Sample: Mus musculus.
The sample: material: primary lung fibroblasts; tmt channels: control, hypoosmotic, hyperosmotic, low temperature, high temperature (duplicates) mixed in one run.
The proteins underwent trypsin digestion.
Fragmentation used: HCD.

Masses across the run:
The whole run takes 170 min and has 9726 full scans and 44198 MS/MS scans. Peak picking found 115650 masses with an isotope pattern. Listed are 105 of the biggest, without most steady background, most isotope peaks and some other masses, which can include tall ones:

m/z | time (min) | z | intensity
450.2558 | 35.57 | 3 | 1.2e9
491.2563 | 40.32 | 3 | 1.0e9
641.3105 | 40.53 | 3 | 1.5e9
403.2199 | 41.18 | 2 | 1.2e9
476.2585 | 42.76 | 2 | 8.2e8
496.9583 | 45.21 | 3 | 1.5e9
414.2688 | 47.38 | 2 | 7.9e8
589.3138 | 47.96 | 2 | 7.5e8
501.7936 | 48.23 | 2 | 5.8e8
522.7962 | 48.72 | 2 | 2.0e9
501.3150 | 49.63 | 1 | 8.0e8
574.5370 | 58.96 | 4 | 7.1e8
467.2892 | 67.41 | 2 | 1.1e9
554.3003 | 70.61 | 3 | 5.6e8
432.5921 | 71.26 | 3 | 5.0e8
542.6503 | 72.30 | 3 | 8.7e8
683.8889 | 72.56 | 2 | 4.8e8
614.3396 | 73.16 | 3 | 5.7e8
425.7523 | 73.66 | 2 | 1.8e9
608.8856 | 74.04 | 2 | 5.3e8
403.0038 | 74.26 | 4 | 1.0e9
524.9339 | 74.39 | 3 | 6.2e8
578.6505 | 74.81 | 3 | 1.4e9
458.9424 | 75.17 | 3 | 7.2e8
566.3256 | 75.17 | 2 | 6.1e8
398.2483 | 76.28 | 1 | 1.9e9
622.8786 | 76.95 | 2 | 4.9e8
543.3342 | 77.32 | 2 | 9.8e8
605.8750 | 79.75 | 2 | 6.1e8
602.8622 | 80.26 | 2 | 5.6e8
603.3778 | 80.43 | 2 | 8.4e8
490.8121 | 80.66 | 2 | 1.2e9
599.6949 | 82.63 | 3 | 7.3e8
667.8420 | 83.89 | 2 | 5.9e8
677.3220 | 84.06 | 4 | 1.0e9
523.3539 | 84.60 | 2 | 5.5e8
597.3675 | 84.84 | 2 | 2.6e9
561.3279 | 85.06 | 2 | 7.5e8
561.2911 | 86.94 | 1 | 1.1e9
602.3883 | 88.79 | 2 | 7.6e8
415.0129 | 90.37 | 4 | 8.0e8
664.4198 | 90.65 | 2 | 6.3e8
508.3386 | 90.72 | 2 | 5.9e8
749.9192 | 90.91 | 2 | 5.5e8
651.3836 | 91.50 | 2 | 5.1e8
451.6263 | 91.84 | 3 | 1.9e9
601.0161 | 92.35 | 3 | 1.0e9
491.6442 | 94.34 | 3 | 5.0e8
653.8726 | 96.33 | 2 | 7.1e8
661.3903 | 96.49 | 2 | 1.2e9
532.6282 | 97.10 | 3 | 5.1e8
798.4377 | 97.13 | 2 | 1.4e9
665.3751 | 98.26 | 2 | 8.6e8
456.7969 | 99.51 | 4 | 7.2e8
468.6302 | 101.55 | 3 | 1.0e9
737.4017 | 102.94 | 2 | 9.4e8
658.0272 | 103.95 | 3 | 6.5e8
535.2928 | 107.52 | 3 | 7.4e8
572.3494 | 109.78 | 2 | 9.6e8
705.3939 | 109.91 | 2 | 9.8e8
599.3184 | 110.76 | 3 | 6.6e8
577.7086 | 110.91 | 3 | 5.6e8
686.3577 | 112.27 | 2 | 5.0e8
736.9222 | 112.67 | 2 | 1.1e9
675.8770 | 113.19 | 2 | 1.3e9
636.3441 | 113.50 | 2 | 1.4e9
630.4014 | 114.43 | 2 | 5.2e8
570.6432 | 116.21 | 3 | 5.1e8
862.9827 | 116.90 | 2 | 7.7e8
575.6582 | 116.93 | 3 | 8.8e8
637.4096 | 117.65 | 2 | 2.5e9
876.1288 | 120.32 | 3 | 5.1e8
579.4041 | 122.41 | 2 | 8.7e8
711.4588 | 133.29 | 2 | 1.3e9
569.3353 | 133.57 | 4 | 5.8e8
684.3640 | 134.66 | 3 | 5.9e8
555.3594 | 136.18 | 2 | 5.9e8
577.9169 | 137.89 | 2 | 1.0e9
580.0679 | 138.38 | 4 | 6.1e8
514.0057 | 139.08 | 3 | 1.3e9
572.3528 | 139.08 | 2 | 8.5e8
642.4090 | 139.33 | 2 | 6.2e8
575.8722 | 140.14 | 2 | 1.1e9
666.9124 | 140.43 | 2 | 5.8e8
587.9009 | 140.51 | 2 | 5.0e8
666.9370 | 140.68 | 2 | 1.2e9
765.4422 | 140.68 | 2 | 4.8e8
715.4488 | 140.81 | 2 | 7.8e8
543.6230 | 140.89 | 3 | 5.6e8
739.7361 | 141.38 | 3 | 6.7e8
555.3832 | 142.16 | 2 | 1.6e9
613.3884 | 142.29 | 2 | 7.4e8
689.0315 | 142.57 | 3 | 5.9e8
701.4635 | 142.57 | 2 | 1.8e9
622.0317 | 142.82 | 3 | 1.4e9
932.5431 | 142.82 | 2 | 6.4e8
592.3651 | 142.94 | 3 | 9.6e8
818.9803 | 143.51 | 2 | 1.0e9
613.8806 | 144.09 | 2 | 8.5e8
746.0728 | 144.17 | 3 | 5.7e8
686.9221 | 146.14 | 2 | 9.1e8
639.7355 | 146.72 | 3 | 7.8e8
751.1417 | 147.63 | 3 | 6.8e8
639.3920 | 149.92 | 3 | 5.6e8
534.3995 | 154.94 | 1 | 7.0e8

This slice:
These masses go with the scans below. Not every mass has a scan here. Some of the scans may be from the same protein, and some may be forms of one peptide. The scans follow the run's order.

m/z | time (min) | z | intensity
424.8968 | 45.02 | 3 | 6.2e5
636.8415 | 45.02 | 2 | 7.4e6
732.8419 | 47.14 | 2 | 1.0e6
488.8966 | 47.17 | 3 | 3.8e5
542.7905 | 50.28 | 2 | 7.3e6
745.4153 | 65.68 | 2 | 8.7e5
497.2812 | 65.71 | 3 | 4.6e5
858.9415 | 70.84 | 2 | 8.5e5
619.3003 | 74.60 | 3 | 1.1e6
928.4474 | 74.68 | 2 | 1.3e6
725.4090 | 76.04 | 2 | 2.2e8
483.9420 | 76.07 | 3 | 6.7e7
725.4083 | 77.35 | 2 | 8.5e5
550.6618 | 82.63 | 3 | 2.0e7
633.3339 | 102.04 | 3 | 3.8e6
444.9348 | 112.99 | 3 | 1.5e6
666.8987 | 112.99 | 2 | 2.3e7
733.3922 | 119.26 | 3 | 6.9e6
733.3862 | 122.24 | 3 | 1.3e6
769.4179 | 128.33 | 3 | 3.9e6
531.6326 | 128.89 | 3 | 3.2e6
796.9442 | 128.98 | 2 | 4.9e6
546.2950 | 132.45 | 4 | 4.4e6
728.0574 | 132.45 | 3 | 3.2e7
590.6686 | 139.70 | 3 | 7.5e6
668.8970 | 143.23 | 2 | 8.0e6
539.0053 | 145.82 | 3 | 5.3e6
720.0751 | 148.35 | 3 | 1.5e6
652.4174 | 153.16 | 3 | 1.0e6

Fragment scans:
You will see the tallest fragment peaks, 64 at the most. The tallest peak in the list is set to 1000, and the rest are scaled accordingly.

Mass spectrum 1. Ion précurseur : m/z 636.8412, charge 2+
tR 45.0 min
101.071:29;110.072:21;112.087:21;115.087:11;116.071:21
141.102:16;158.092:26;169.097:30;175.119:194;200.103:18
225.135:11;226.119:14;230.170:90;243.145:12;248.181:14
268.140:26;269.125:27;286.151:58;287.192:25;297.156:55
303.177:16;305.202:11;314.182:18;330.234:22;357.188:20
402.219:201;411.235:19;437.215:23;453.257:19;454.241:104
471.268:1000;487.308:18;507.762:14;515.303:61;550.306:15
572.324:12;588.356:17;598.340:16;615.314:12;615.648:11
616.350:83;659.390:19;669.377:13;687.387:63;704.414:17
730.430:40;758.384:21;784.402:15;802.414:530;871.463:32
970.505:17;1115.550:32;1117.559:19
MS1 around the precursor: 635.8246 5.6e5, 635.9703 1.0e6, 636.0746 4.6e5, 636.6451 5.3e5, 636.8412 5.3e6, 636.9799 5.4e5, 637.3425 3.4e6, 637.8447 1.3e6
Shortlist:
1. (+229.16)-GDLTADPAQR, near certain
Matched peaks: 101.071 = imm(Q); 112.087 = imm(R-NH3); 141.102 = internal-PA-CO; 158.092 = y1-NH3; 169.097 = internal-PA; 175.119 = y1; 200.103 = internal-AQ; 230.170 = intact tag; 286.151 = y2-NH3; 287.192 = b1; 297.156 = internal-PAQ; 303.177 = y2; 357.188 = y3-NH3; 402.219 = b2; 453.257 = y4-H2O; 454.241 = y4-NH3; 471.268 = y4; 487.308 = a3; 515.303 = b3; 588.356 = a4; 598.340 = b4-H2O; 616.350 = b4; 659.390 = a5; 669.377 = b5-H2O; 687.387 = b5; 758.384 = y7; 784.402 = b6-H2O; 802.414 = b6; 871.463 = y8; 970.505 = b8

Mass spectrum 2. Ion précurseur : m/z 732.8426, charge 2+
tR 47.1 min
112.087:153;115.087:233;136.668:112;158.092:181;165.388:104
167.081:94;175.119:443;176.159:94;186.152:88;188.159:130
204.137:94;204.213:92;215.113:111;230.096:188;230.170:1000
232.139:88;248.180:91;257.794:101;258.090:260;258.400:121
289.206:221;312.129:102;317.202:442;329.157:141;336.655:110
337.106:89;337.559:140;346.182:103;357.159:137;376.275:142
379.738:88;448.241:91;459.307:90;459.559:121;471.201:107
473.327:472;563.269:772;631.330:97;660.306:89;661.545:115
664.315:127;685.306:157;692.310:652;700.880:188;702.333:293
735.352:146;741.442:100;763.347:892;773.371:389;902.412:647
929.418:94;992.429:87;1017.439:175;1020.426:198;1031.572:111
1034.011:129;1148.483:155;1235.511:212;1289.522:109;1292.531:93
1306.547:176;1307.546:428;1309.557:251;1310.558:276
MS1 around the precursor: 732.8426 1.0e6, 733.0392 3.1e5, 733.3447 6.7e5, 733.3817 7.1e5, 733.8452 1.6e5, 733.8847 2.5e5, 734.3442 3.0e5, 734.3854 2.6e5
Shortlist:
1. (+229.16)-SMDEAPC(+57.02)VNGR, near certain
Matched peaks: 112.087 = imm(R-NH3); 158.092 = y1-NH3; 175.119 = y1; 215.113 = y2-NH3; 230.096 = internal-PC(+57.02)-CO; 230.170 = intact tag; 232.139 = y2; 258.090 = internal-PC(+57.02); 289.206 = a1; 317.202 = b1; 329.157 = y3-NH3; 346.182 = y3; 357.159 = internal-PC(+57.02)V; 448.241 = b2; 471.201 = internal-PC(+57.02)VN; 563.269 = b3; 664.315 = a4; 685.306 = y6-NH3; 692.310 = b4; 702.333 = y6; 735.352 = a5; 763.347 = b5; 773.371 = y7; 902.412 = y8; 992.429 = a7; 1017.439 = y9; 1020.426 = b7; 1148.483 = y10

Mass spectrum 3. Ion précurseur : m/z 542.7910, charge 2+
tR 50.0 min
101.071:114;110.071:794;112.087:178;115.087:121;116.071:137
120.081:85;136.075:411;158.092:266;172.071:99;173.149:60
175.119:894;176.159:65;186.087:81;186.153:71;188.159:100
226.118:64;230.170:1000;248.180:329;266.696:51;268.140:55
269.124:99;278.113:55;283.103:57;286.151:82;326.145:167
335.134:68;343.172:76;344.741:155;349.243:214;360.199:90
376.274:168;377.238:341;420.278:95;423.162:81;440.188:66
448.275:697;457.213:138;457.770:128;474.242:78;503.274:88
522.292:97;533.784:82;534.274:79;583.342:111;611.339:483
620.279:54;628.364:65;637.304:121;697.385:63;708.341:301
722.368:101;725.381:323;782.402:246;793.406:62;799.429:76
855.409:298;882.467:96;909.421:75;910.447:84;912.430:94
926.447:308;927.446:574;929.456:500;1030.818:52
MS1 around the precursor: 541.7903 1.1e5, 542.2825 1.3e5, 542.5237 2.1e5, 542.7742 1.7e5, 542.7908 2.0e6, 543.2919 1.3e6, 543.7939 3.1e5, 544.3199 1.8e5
Shortlist:
1. (+229.16)-FAYNGQR, near certain
Matched peaks: 101.071 = imm(Q); 112.087 = imm(R-NH3); 120.081 = imm(F); 136.075 = imm(Y); 158.092 = y1-NH3; 172.071 = internal-NG; 175.119 = y1; 186.087 = internal-GQ; 230.170 = intact tag; 278.113 = internal-YN; 286.151 = y2-NH3; 335.134 = internal-YNG; 343.172 = y3-NH3; 349.243 = a1; 360.199 = y3; 377.238 = b1; 420.278 = a2; 448.275 = b2; 457.213 = y4-NH3; 474.242 = y4; 533.784 = precursor-H2O++; 534.274 = precursor-NH3++; 583.342 = a3; 611.339 = b3; 620.279 = y5-NH3; 637.304 = y5; 697.385 = a4; 708.341 = y6; 725.381 = b4; 782.402 = b5

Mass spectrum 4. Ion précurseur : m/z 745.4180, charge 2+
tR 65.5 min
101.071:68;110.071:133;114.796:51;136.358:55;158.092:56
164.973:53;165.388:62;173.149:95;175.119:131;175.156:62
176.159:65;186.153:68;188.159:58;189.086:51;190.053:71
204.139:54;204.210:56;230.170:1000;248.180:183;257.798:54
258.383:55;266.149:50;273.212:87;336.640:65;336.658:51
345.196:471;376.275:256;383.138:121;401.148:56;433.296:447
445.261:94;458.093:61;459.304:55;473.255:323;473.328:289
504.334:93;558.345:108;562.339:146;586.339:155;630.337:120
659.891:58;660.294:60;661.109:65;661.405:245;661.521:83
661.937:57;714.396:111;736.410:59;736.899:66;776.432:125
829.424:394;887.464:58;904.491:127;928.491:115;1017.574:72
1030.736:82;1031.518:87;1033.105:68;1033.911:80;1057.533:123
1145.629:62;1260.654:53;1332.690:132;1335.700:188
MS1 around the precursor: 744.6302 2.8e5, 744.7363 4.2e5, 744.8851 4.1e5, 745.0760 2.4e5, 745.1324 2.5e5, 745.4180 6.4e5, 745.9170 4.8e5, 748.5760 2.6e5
Shortlist:
1. (+229.16)-DQIQDVEGK(+229.16), near certain
Matched peaks: 101.071 = imm(Q); 230.170 = intact tag; 345.196 = b1; 376.275 = y1; 433.296 = y2; 445.261 = a2; 473.255 = b2; 558.345 = a3; 562.339 = y3; 586.339 = b3; 661.405 = y4; 714.396 = b4; 736.410 = precursor-H2O++; 736.899 = precursor-NH3++; 776.432 = y5; 829.424 = b5; 887.464 = y6-NH3; 904.491 = y6; 928.491 = b6; 1017.574 = y7; 1057.533 = b7; 1145.629 = y8

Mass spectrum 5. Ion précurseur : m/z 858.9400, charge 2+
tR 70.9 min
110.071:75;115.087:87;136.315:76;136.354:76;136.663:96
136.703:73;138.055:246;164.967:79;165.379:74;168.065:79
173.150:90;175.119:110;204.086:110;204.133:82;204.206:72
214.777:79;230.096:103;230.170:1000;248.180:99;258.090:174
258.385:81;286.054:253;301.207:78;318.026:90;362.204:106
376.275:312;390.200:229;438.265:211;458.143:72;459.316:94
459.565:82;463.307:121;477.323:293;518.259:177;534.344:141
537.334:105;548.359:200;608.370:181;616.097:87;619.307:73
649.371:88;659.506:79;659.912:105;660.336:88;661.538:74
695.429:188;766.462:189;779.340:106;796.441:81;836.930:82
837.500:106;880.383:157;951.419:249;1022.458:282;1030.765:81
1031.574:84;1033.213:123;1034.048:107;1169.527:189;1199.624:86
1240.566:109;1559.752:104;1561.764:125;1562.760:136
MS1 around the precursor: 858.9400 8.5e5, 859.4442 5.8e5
Shortlist:
1. (+229.16)-C(+57.02)QTC(+57.02)TAAFATK(+229.16), near certain
Matched peaks: 230.170 = intact tag; 362.204 = a1; 376.275 = y1; 390.200 = b1; 459.316 = y2-H2O; 477.323 = y2; 518.259 = b2; 548.359 = y3; 619.307 = b3; 695.429 = y4; 766.462 = y5; 779.340 = b4; 837.500 = y6; 880.383 = b5; 951.419 = b6; 1022.458 = b7; 1169.527 = b8; 1199.624 = y9; 1240.566 = b9

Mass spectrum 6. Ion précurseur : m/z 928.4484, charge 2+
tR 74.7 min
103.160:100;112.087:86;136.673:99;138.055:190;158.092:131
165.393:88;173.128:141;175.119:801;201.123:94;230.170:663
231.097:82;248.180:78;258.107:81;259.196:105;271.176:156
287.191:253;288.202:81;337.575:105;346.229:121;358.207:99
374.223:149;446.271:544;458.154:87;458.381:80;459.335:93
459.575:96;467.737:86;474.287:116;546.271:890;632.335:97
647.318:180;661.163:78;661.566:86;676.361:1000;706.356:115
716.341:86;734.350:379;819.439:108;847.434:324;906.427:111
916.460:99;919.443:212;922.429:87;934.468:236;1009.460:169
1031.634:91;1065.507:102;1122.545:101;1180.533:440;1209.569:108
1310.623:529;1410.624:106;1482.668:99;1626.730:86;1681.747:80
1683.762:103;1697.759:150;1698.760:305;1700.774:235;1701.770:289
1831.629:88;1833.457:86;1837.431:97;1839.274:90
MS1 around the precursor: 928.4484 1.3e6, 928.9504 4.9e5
Shortlist:
1. (+229.16)-GSGDTSISMDTEASIR, near certain
Matched peaks: 112.087 = imm(R-NH3); 158.092 = y1-NH3; 173.128 = internal-SI-CO; 175.119 = y1; 201.123 = internal-SI; 230.170 = intact tag; 231.097 = internal-TE; 259.196 = a1; 271.176 = y2-NH3; 287.191 = b1; 288.202 = y2; 346.229 = a2; 358.207 = y3-NH3; 374.223 = b2; 446.271 = y4; 546.271 = b4; 647.318 = b5; 676.361 = y6; 706.356 = a6; 716.341 = b6-H2O; 734.350 = b6; 819.439 = a7; 847.434 = b7; 916.460 = b8-H2O; 919.443 = precursor-H2O++; 922.429 = y8; 934.468 = b8; 1009.460 = y9; 1065.507 = b9; 1122.545 = y10; 1180.533 = b10; 1209.569 = y11; 1310.623 = y12; 1410.624 = b12; 1482.668 = y14

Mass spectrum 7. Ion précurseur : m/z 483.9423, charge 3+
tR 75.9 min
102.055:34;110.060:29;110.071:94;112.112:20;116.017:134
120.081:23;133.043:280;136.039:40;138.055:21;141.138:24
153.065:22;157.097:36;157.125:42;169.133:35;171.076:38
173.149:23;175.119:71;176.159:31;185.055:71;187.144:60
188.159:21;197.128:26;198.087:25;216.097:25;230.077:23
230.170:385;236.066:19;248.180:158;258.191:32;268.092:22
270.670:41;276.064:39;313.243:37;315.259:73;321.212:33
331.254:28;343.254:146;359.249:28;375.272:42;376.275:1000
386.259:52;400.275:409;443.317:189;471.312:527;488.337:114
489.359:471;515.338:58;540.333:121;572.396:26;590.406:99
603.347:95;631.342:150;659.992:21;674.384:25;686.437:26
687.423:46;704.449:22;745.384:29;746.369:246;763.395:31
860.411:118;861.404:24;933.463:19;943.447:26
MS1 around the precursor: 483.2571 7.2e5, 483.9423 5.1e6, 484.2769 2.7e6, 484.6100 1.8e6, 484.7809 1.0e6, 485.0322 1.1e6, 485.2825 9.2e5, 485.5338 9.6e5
Shortlist:
1. (+229.16)-LGAC(+57.02)NDTLK(+229.16), near certain
Matched peaks: 133.043 = imm(C(cam)); 230.077 = internal-ND; 230.170 = intact tag; 315.259 = a1; 343.254 = b1; 359.249 = y1-NH3; 376.275 = y1; 400.275 = b2; 443.317 = a3; 471.312 = b3; 489.359 = y2; 572.396 = y3-H2O; 590.406 = y3; 603.347 = a4; 631.342 = b4; 687.423 = y4-H2O; 745.384 = b5; 860.411 = b6; 943.447 = b7-H2O

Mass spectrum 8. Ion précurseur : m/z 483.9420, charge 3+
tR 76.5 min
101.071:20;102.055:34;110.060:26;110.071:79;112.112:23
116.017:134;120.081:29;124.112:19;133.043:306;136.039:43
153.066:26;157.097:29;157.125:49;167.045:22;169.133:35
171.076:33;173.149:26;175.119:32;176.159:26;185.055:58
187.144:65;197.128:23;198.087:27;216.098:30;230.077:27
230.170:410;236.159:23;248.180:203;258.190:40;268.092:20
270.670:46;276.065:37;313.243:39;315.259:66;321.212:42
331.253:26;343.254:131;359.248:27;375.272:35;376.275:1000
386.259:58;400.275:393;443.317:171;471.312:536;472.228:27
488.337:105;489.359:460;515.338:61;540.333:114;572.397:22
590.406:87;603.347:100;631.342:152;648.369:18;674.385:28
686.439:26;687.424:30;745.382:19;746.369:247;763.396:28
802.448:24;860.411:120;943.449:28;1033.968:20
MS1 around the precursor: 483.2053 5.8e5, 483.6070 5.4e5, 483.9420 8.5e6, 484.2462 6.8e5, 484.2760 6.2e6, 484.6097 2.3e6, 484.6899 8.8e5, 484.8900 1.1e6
The same precursor as scan 7. Recurring here: scan 7's b2, b3, b4, b5, b6, y1, y2 and y3.
Shortlist:
1. (+229.16)-LGAC(+57.02)NDTLK(+229.16), near certain
Matched peaks: 133.043 = imm(C(cam)); 230.077 = internal-ND; 230.170 = intact tag; 315.259 = a1; 343.254 = b1; 359.248 = y1-NH3; 376.275 = y1; 400.275 = b2; 443.317 = a3; 471.312 = b3; 489.359 = y2; 572.397 = y3-H2O; 590.406 = y3; 603.347 = a4; 631.342 = b4; 687.424 = y4-H2O; 745.382 = b5; 802.448 = y5-NH3; 860.411 = b6; 943.449 = b7-H2O

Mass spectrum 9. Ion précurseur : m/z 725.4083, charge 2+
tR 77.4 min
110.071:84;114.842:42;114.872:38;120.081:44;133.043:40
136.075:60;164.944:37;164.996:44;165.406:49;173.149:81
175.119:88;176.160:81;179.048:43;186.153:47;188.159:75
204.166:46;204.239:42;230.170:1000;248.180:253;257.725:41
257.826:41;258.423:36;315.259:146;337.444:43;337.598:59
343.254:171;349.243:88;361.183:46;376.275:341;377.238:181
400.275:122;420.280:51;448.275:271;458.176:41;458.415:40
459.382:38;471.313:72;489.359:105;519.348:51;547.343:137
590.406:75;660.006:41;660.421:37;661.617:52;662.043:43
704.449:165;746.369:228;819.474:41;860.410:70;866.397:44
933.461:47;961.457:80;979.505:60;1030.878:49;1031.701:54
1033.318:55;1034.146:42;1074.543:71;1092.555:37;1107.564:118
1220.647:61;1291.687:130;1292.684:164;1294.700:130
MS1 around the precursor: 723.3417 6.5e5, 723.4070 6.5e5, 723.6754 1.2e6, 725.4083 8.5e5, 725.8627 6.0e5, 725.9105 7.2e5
The same neutral mass as scan 8, in a different charge state. Shared peaks include scan 8's b1, b2, b3, b6, y1, y2 and y3.
Shortlist:
1. (+229.16)-LGAC(+57.02)NDTLK(+229.16), likely
2. (+229.16)-LGAC(+57.02)DNTLK(+229.16), long shot
Matched peaks, taking the likeliest candidate: 133.043 = imm(C(cam)); 230.170 = intact tag; 315.259 = a1; 343.254 = b1; 376.275 = y1; 400.275 = b2; 471.313 = b3; 489.359 = y2; 590.406 = y3; 819.474 = y5; 860.410 = b6; 933.461 = a7; 961.457 = b7; 979.505 = y6; 1074.543 = b8; 1107.564 = y8

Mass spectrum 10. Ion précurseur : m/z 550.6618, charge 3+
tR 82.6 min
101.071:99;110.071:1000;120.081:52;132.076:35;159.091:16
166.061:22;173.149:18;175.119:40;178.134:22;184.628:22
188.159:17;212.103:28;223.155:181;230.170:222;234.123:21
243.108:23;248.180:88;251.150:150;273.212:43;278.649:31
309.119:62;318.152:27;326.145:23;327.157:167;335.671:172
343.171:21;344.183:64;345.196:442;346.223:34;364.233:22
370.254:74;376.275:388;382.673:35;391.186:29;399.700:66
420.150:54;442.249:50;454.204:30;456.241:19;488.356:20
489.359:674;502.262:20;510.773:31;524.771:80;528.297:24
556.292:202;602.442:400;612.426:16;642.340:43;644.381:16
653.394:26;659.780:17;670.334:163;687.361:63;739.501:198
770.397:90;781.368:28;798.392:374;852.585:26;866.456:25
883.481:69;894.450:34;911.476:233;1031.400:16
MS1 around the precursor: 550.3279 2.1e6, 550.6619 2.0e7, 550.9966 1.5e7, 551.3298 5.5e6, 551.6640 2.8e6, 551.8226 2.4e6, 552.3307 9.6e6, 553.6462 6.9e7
Shortlist:
1. (+229.16)-DPNNQLHIIK(+229.16), near certain
Matched peaks: 101.071 = imm(Q); 110.071 = imm(H); 212.103 = internal-PN; 223.155 = internal-LH-CO; 230.170 = intact tag; 243.108 = internal-NQ; 251.150 = internal-LH; 326.145 = internal-PNN; 345.196 = b1; 364.233 = internal-LHI; 370.254 = y4++; 376.275 = y1; 442.249 = b2; 454.204 = internal-PNNQ; 489.359 = y2; 524.771 = b7++; 528.297 = a3; 556.292 = b3; 602.442 = y3; 642.340 = a4; 653.394 = y9++; 670.334 = b4; 739.501 = y4; 770.397 = a5; 781.368 = b5-NH3; 798.392 = b5; 852.585 = y5; 883.481 = a6; 894.450 = b6-NH3; 911.476 = b6

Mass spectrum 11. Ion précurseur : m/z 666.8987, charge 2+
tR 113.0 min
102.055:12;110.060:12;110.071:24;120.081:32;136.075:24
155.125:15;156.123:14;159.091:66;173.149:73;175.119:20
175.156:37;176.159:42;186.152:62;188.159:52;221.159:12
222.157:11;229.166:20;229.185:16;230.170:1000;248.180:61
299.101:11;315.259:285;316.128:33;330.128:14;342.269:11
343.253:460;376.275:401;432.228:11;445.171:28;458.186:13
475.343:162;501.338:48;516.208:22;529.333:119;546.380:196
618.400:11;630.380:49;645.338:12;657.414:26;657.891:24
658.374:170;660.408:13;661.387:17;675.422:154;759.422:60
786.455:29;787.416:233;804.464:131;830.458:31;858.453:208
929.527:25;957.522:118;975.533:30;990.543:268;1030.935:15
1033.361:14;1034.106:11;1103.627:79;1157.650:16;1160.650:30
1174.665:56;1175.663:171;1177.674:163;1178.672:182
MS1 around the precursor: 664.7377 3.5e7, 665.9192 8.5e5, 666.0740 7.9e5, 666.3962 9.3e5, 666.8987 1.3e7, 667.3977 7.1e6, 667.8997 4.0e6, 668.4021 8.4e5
Shortlist:
1. (+229.16)-LWEEAVK(+229.16), near certain
Matched peaks: 102.055 = imm(E); 159.091 = imm(W); 230.170 = intact tag; 315.259 = a1; 316.128 = internal-WE; 330.128 = internal-EEA; 343.253 = b1; 376.275 = y1; 445.171 = internal-WEE; 475.343 = y2; 501.338 = a2; 516.208 = internal-WEEA; 529.333 = b2; 546.380 = y3; 630.380 = a3; 657.414 = y4-H2O; 657.891 = precursor-H2O++; 658.374 = b3; 675.422 = y4; 759.422 = a4; 786.455 = y5-H2O; 787.416 = b4; 804.464 = y5; 830.458 = a5; 858.453 = b5; 929.527 = a6; 957.522 = b6; 990.543 = y6

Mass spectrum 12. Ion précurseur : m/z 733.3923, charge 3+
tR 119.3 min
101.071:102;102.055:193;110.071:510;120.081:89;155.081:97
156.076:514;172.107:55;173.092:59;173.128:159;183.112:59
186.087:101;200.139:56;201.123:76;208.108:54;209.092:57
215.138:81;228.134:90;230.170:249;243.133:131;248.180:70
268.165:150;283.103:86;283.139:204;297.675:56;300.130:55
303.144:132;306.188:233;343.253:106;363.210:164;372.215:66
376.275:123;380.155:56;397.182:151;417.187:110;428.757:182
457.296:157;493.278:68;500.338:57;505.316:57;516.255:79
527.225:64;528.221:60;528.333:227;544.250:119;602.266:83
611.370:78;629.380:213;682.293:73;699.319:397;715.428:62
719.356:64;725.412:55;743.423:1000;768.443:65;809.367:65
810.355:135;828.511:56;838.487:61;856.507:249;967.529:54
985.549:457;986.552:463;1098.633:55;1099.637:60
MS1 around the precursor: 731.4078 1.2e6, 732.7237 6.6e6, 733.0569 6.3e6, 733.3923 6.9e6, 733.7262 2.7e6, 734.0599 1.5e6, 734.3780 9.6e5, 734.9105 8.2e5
Shortlist:
1. (+229.16)-GGDLM(+15.99)LVHYEGYLEK(+229.16), very likely
Matched peaks: 102.055 = imm(E); 110.071 = imm(H); 230.170 = intact tag; 376.275 = y1; 505.316 = y2; 719.356 = b5; 768.443 = b6-CH4SO; 838.487 = y5; 967.529 = y6

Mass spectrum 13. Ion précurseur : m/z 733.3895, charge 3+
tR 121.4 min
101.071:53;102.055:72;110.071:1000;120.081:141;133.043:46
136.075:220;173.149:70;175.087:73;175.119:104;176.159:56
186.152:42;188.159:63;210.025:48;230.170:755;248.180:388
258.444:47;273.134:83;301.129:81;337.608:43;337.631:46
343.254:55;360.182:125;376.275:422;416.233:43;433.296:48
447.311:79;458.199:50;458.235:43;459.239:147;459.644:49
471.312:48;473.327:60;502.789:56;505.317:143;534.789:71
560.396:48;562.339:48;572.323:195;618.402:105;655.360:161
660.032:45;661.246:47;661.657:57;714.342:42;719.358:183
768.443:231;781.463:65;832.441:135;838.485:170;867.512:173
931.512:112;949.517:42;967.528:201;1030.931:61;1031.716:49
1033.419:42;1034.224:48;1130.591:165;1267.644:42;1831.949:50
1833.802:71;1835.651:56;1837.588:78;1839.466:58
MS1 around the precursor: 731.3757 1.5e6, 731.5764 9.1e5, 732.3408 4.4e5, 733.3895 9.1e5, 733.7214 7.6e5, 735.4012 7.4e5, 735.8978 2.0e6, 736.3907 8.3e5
The same precursor as scan 12, but 2 min later. Shared peaks include that scan's b5, y1, y2, y5 and y6.
Shortlist:
1. (+229.16)-GGDLM(+15.99)LVHYEGYLEK(+229.16), near certain
Matched peaks: 102.055 = imm(E); 110.071 = imm(H); 136.075 = imm(Y); 230.170 = intact tag; 273.134 = internal-HY-CO; 301.129 = internal-HY; 376.275 = y1; 459.239 = b3; 505.317 = y2; 534.789 = b8++; 572.323 = b4; 618.402 = y3; 655.360 = b5-CH4SO; 719.358 = b5; 768.443 = b6-CH4SO; 781.463 = y4; 832.441 = b6; 838.485 = y5; 867.512 = b7-CH4SO; 931.512 = b7; 949.517 = y6-H2O; 967.528 = y6; 1130.591 = y7; 1267.644 = y8

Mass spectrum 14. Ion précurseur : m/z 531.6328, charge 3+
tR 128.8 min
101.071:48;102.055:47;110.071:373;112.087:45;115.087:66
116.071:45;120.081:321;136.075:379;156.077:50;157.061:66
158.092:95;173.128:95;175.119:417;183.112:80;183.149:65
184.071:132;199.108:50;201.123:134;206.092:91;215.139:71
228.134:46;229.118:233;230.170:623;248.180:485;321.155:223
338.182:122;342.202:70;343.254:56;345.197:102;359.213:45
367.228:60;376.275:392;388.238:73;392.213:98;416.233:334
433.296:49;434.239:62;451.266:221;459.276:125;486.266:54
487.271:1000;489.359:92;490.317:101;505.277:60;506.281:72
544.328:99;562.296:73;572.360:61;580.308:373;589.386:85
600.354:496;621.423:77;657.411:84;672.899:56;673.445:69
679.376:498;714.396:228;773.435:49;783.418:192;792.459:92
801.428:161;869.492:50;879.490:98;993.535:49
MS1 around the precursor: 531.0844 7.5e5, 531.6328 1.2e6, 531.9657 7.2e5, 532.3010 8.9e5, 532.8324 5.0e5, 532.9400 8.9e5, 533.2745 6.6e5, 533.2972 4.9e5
Shortlist:
1. (+229.16)-DAAINSLVEIYR, near certain
Matched peaks: 102.055 = imm(E); 112.087 = imm(R-NH3); 136.075 = imm(Y); 158.092 = y1-NH3; 173.128 = internal-SL-CO; 175.119 = y1; 183.112 = internal-SL-H2O; 201.123 = internal-SL; 228.134 = internal-IN; 229.118 = internal-VE; 230.170 = intact tag; 321.155 = y2-NH3; 338.182 = y2; 342.202 = internal-LVE; 345.197 = b1; 388.238 = a2; 416.233 = b2; 434.239 = y3-NH3; 451.266 = y3; 459.276 = a3; 487.271 = b3; 562.296 = y4-H2O; 572.360 = a4; 580.308 = y4; 600.354 = b4; 679.376 = y5; 714.396 = b5; 773.435 = a6; 783.418 = b6-H2O; 792.459 = y6; 801.428 = b6; 879.490 = y7; 993.535 = y8

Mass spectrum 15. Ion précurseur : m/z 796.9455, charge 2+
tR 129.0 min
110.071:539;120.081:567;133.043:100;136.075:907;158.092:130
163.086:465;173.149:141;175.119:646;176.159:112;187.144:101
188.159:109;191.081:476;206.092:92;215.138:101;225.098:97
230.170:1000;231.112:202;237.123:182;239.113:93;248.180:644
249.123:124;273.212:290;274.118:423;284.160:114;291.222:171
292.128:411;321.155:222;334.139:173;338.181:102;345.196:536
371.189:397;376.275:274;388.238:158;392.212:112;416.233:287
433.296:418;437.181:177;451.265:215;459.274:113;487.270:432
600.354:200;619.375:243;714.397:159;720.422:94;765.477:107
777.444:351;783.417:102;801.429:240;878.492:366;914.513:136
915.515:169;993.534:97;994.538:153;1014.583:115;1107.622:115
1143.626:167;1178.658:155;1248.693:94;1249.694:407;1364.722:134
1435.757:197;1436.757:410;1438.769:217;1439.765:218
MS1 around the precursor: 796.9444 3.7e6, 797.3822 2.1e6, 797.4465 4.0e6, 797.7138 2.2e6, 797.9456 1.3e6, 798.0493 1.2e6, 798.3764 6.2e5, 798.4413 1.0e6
The same neutral mass as scan 14, in a different charge state and at about the same time. The peaks in common include scan 14's b3, b4, b5, b6, y1, y2, y3 and y8.
Shortlist:
1. (+229.16)-DAAINSLVEIYR, near certain
Matched peaks: 136.075 = imm(Y); 158.092 = y1-NH3; 175.119 = y1; 230.170 = intact tag; 321.155 = y2-NH3; 338.181 = y2; 345.196 = b1; 388.238 = a2; 416.233 = b2; 451.265 = y3; 459.274 = a3; 487.270 = b3; 600.354 = b4; 714.397 = b5; 783.417 = b6-H2O; 801.429 = b6; 914.513 = b7; 993.534 = y8; 1248.693 = y11

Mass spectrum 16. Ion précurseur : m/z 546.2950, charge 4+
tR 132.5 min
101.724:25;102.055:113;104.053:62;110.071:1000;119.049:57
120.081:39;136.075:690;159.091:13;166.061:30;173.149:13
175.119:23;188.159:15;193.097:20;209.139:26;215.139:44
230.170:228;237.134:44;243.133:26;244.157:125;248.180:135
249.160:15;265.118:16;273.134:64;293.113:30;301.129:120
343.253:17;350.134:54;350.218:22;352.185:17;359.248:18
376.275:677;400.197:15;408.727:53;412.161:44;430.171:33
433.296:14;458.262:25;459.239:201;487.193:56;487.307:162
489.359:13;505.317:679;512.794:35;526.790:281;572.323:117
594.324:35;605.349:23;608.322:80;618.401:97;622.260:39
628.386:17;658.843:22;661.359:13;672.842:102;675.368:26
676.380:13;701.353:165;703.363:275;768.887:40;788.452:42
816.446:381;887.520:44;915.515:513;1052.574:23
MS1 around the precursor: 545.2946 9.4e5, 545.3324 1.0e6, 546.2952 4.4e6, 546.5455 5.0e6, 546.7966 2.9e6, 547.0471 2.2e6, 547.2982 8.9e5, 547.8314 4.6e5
Relative to scan 13, the neutral mass is about 16.00 Da lighter. The peaks in common include scan 13's b3, b4, y1, y2 and y3. Shifted by that mass, divided by the ion's charge: that scan's b5 to 703.363, b6 to 816.446, b7 to 915.515, b8++ to 526.790.
Shortlist:
1. (+229.16)-GGDLMLVHYEGYLEK(+229.16), near certain
Matched peaks: 102.055 = imm(E); 104.053 = imm(M); 110.071 = imm(H); 136.075 = imm(Y); 209.139 = internal-VH-CO; 215.139 = internal-LE-CO; 230.170 = intact tag; 237.134 = internal-VH; 243.133 = internal-LE; 244.157 = y2-H2O++; 265.118 = internal-YE-CO; 273.134 = internal-HY-CO; 293.113 = internal-YE; 301.129 = internal-HY; 350.134 = internal-YEG; 350.218 = internal-LVH; 359.248 = y1-NH3; 376.275 = y1; 400.197 = internal-VHY; 412.161 = internal-HYE-H2O; 430.171 = internal-HYE; 459.239 = b3; 487.193 = internal-HYEG; 487.307 = y2-H2O; 505.317 = y2; 526.790 = b8++; 572.323 = b4; 608.322 = b9++; 618.401 = y3; 672.842 = b10++; 675.368 = a5; 701.353 = b11++; 703.363 = b5; 788.452 = a6; 816.446 = b6; 887.520 = a7; 915.515 = b7; 1052.574 = b8

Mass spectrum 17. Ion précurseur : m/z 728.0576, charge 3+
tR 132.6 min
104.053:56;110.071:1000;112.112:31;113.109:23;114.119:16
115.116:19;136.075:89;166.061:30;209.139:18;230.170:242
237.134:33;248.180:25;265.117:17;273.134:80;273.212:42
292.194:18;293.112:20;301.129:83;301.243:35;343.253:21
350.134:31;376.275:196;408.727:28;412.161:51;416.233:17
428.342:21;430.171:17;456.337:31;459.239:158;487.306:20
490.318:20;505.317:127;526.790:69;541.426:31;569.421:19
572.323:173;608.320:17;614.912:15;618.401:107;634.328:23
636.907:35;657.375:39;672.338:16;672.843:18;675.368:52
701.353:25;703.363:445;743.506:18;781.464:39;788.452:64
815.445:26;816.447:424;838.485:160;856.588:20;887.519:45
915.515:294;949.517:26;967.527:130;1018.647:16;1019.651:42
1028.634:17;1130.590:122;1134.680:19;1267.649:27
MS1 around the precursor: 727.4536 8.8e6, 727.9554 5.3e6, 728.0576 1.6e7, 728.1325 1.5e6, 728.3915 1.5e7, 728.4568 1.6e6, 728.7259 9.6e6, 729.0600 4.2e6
Same neutral mass as scan 16, in a different charge state and at about the same time. Shared peaks include that scan's b7, b8++, b9++, b10++, b11++, y1, y2 and y3.
Shortlist:
1. (+229.16)-GGDLMLVHYEGYLEK(+229.16), near certain
Matched peaks: 104.053 = imm(M); 110.071 = imm(H); 136.075 = imm(Y); 209.139 = internal-VH-CO; 230.170 = intact tag; 237.134 = internal-VH; 265.117 = internal-YE-CO; 273.134 = internal-HY-CO; 293.112 = internal-YE; 301.129 = internal-HY; 350.134 = internal-YEG; 376.275 = y1; 412.161 = internal-HYE-H2O; 430.171 = internal-HYE; 459.239 = b3; 487.306 = y2-H2O; 505.317 = y2; 526.790 = b8++; 572.323 = b4; 608.320 = b9++; 618.401 = y3; 634.328 = y8++; 672.843 = b10++; 675.368 = a5; 701.353 = b11++; 703.363 = b5; 781.464 = y4; 788.452 = a6; 816.447 = b6; 838.485 = y5; 887.519 = a7; 915.515 = b7; 949.517 = y6-H2O; 967.527 = y6; 1130.590 = y7; 1267.649 = y8

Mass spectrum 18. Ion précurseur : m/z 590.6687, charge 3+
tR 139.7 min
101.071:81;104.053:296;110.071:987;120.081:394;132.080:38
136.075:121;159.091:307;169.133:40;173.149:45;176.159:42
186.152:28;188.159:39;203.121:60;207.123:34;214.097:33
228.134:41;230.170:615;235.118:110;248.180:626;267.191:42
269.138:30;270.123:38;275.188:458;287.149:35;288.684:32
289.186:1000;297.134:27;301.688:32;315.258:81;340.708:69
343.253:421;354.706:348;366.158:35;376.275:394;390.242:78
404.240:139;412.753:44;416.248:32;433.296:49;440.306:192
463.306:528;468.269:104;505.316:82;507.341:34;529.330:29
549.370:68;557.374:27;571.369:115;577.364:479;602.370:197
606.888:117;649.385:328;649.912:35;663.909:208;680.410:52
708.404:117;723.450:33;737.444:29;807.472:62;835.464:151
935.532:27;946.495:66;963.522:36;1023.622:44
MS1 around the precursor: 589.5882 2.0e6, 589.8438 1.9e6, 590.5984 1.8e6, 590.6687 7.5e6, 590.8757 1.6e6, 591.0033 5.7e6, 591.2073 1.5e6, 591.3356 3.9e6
Shortlist:
1. (+229.16)-LPHMVQWWSK(+229.16), near certain
Matched peaks: 101.071 = imm(Q); 104.053 = imm(M); 110.071 = imm(H); 159.091 = imm(W); 207.123 = internal-PH-CO; 228.134 = internal-VQ; 230.170 = intact tag; 235.118 = internal-PH; 289.186 = b3++; 315.258 = a1; 343.253 = b1; 354.706 = b4++; 366.158 = internal-PHM; 376.275 = y1; 404.240 = b5++; 440.306 = b2; 463.306 = y2; 468.269 = b6++; 549.370 = a3; 577.364 = b3; 649.385 = y3; 680.410 = a4; 708.404 = b4; 807.472 = b5; 835.464 = y4; 935.532 = b6; 946.495 = y5-NH3; 963.522 = y5

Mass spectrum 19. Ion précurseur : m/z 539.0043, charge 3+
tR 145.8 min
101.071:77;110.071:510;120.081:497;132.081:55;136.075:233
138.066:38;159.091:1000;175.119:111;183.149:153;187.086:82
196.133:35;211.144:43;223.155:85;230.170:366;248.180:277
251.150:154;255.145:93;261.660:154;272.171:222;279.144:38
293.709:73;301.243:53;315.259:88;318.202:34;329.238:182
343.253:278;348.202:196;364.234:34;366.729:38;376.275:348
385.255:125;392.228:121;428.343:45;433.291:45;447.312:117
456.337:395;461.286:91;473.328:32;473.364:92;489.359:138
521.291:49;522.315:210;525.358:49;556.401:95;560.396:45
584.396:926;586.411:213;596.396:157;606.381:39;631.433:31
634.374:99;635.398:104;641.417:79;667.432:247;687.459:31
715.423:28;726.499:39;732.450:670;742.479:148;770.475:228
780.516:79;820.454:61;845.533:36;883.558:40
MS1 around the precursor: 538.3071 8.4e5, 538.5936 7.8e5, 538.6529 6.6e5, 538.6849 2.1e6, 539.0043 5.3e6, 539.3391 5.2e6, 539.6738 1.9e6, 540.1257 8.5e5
Shortlist:
1. (+229.16)-LIQWLPLHLPR, near certain
Matched peaks: 101.071 = imm(Q); 110.071 = imm(H); 159.091 = imm(W); 175.119 = y1; 183.149 = internal-LP-CO; 211.144 = internal-LP; 223.155 = internal-LH-CO; 230.170 = intact tag; 251.150 = internal-LH; 255.145 = y2-NH3; 261.660 = y4++; 272.171 = y2; 315.259 = a1; 318.202 = y5++; 343.253 = b1; 348.202 = internal-PLH; 364.234 = internal-LHL; 366.729 = y6++; 385.255 = y3; 428.343 = a2; 456.337 = b2; 461.286 = internal-LPLH; 522.315 = y4; 556.401 = a3; 584.396 = b3; 635.398 = y5; 715.423 = y6-NH3; 732.450 = y6; 742.479 = a4; 770.475 = b4; 845.533 = y7; 883.558 = b5
Probably mixed in: (+229.16)-FSGLWYAIAK(+229.16) [z=3] - 376.275 = y1; 447.312 = y2; 521.291 = b3; 560.396 = y3; 631.433 = y4; 634.374 = b4; 820.454 = b5

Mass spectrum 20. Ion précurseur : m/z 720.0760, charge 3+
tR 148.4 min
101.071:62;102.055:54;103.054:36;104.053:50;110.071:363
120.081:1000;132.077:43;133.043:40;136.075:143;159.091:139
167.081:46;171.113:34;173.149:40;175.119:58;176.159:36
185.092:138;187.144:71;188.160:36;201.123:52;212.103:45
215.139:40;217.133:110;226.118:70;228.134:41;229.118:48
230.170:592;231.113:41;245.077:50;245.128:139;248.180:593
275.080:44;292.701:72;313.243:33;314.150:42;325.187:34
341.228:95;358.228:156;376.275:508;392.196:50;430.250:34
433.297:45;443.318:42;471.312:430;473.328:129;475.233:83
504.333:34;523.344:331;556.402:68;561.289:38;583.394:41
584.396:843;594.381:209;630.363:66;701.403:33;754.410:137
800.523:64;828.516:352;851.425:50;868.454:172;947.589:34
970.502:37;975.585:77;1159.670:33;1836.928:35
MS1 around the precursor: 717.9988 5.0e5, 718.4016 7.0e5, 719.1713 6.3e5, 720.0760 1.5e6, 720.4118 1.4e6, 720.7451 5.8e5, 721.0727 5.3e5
Shortlist:
1. (+229.16)-QLIPFFTTLNC(+57.02)AFK(+229.16), near certain
Matched peaks: 101.071 = imm(Q); 120.081 = imm(F); 133.043 = imm(C(cam)); 187.144 = internal-TL-CO; 215.139 = internal-TL; 217.133 = internal-PF-CO; 228.134 = internal-LN; 230.170 = intact tag; 245.128 = internal-PF; 275.080 = internal-NC(+57.02); 358.228 = b1; 376.275 = y1; 392.196 = internal-PFF; 443.318 = a2; 471.312 = b2; 523.344 = y2; 556.402 = a3; 584.396 = b3; 594.381 = y3; 754.410 = y4; 800.523 = a5; 828.516 = b5; 851.425 = y5-NH3; 868.454 = y5; 947.589 = a6; 975.585 = b6; 1159.670 = b8-H2O

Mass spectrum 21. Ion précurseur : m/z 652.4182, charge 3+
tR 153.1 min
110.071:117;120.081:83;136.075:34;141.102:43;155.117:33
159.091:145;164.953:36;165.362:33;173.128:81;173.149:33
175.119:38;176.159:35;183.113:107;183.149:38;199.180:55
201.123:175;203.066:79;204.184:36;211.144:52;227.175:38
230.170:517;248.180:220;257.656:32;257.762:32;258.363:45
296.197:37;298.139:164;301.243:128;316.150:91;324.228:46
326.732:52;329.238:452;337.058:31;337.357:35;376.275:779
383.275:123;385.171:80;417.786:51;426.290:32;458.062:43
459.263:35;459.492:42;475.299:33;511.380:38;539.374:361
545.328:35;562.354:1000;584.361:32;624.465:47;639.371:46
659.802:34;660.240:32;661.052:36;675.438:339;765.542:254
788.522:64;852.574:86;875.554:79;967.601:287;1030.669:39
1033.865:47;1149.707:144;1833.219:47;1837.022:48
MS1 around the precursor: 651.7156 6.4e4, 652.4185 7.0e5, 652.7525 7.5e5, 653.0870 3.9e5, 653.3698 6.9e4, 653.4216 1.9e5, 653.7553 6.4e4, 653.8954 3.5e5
Shortlist:
1. (+229.16)-VPLLLSDLSLLWK(+229.16), near certain
Matched peaks: 159.091 = imm(W); 173.128 = internal-LS-CO; 183.113 = internal-LS-H2O; 183.149 = internal-PL-CO; 199.180 = internal-LL-CO; 201.123 = internal-LS; 203.066 = internal-SD; 211.144 = internal-PL; 227.175 = internal-LL; 230.170 = intact tag; 298.139 = internal-LSD-H2O; 301.243 = a1; 316.150 = internal-LSD; 324.228 = internal-PLL; 329.238 = b1; 376.275 = y1; 426.290 = b2; 511.380 = a3; 539.374 = b3; 545.328 = y2-NH3; 562.354 = y2; 639.371 = internal-PLLLSD; 675.438 = y3; 765.542 = b5; 788.522 = y4; 852.574 = b6; 875.554 = y5; 967.601 = b7; 1149.707 = b9-H2O

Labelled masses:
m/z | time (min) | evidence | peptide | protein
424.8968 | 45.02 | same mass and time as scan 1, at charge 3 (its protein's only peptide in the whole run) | (+229.16)-GDLTADPAQR | Camlg (rests on one peptide)
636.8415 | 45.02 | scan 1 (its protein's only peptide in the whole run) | (+229.16)-GDLTADPAQR | Camlg (rests on one peptide)
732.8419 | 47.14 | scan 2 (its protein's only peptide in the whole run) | (+229.16)-SMDEAPC(+57.02)VNGR | Fbxo42 (rests on one peptide)
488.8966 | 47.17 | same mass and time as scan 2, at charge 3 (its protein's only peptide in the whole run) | (+229.16)-SMDEAPC(+57.02)VNGR | Fbxo42 (rests on one peptide)
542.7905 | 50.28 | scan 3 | (+229.16)-FAYNGQR | Nt5c3b
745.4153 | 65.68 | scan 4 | (+229.16)-DQIQDVEGK(+229.16) | Lrrfip1 (or a close relative)
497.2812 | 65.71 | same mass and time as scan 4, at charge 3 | (+229.16)-DQIQDVEGK(+229.16) | Lrrfip1 (or a close relative)
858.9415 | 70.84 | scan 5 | (+229.16)-C(+57.02)QTC(+57.02)TAAFATK(+229.16) | Vezf1
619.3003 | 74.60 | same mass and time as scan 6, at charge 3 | (+229.16)-GSGDTSISMDTEASIR | Lrrfip1 (or a close relative)
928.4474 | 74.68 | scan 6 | (+229.16)-GSGDTSISMDTEASIR | Lrrfip1 (or a close relative)
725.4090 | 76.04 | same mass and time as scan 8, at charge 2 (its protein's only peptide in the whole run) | (+229.16)-LGAC(+57.02)NDTLK(+229.16) | Serpinc1 (rests on one peptide)
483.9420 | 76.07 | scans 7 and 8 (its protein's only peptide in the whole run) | (+229.16)-LGAC(+57.02)NDTLK(+229.16) | Serpinc1 (rests on one peptide)
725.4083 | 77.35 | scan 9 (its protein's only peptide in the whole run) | (+229.16)-LGAC(+57.02)NDTLK(+229.16) (uncertain) | Serpinc1, if the peptide is right (rests on one peptide)
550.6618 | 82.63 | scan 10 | (+229.16)-DPNNQLHIIK(+229.16) | Trappc8
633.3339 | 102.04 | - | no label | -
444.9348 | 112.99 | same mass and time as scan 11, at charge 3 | (+229.16)-LWEEAVK(+229.16) | Vezf1
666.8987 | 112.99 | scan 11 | (+229.16)-LWEEAVK(+229.16) | Vezf1
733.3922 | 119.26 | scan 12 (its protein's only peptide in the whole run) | (+229.16)-GGDLM(+15.99)LVHYEGYLEK(+229.16) | Fkbp14 (rests on one peptide)
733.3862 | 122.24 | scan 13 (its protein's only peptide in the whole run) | (+229.16)-GGDLM(+15.99)LVHYEGYLEK(+229.16) | Fkbp14 (rests on one peptide)
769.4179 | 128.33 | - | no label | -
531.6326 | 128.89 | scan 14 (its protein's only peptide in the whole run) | (+229.16)-DAAINSLVEIYR | Clasp1 (rests on one peptide)
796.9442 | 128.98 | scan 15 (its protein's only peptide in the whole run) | (+229.16)-DAAINSLVEIYR | Clasp1 (rests on one peptide)
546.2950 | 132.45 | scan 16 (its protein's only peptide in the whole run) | (+229.16)-GGDLMLVHYEGYLEK(+229.16) | Fkbp14 (rests on one peptide)
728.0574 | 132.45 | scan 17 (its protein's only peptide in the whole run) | (+229.16)-GGDLMLVHYEGYLEK(+229.16) | Fkbp14 (rests on one peptide)
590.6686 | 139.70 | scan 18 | (+229.16)-LPHMVQWWSK(+229.16) | Nt5c3b
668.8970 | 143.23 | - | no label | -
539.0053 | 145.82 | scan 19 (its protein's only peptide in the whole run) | (+229.16)-LIQWLPLHLPR | Acad10 (rests on one peptide)
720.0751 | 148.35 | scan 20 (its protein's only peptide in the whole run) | (+229.16)-QLIPFFTTLNC(+57.02)AFK(+229.16) | Dop1b (rests on one peptide)
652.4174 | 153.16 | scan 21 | (+229.16)-VPLLLSDLSLLWK(+229.16) | Trappc8

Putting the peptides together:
- Scans 3 and 18: 2 peptides of 7-methylguanosine phosphate-specific 5'-nucleotidase (Nt5c3b, Q3UFY7). These scans cover residues 49-55 and 99-108 of its 300 residues.
- Scans 4 and 6: 2 peptides of Isoform 2 of Leucine-rich repeat flightless-interacting protein 1 (Lrrfip1, Q3UZ39-2). These scans cover residues 235-250 and 260-268 of its 628 residues. Each could also come from a close relative.
- Scans 5 and 11: 2 peptides of Vascular endothelial zinc finger 1 (Vezf1, Q9Z162). These scans cover residues 263-273 and 366-372 of its 518 residues.
- Scans 10 and 21: 2 peptides of Trafficking protein particle complex 8 (Trappc8, A0A286YCX6). These scans cover residues 57-66 and 767-779 of its 1437 residues.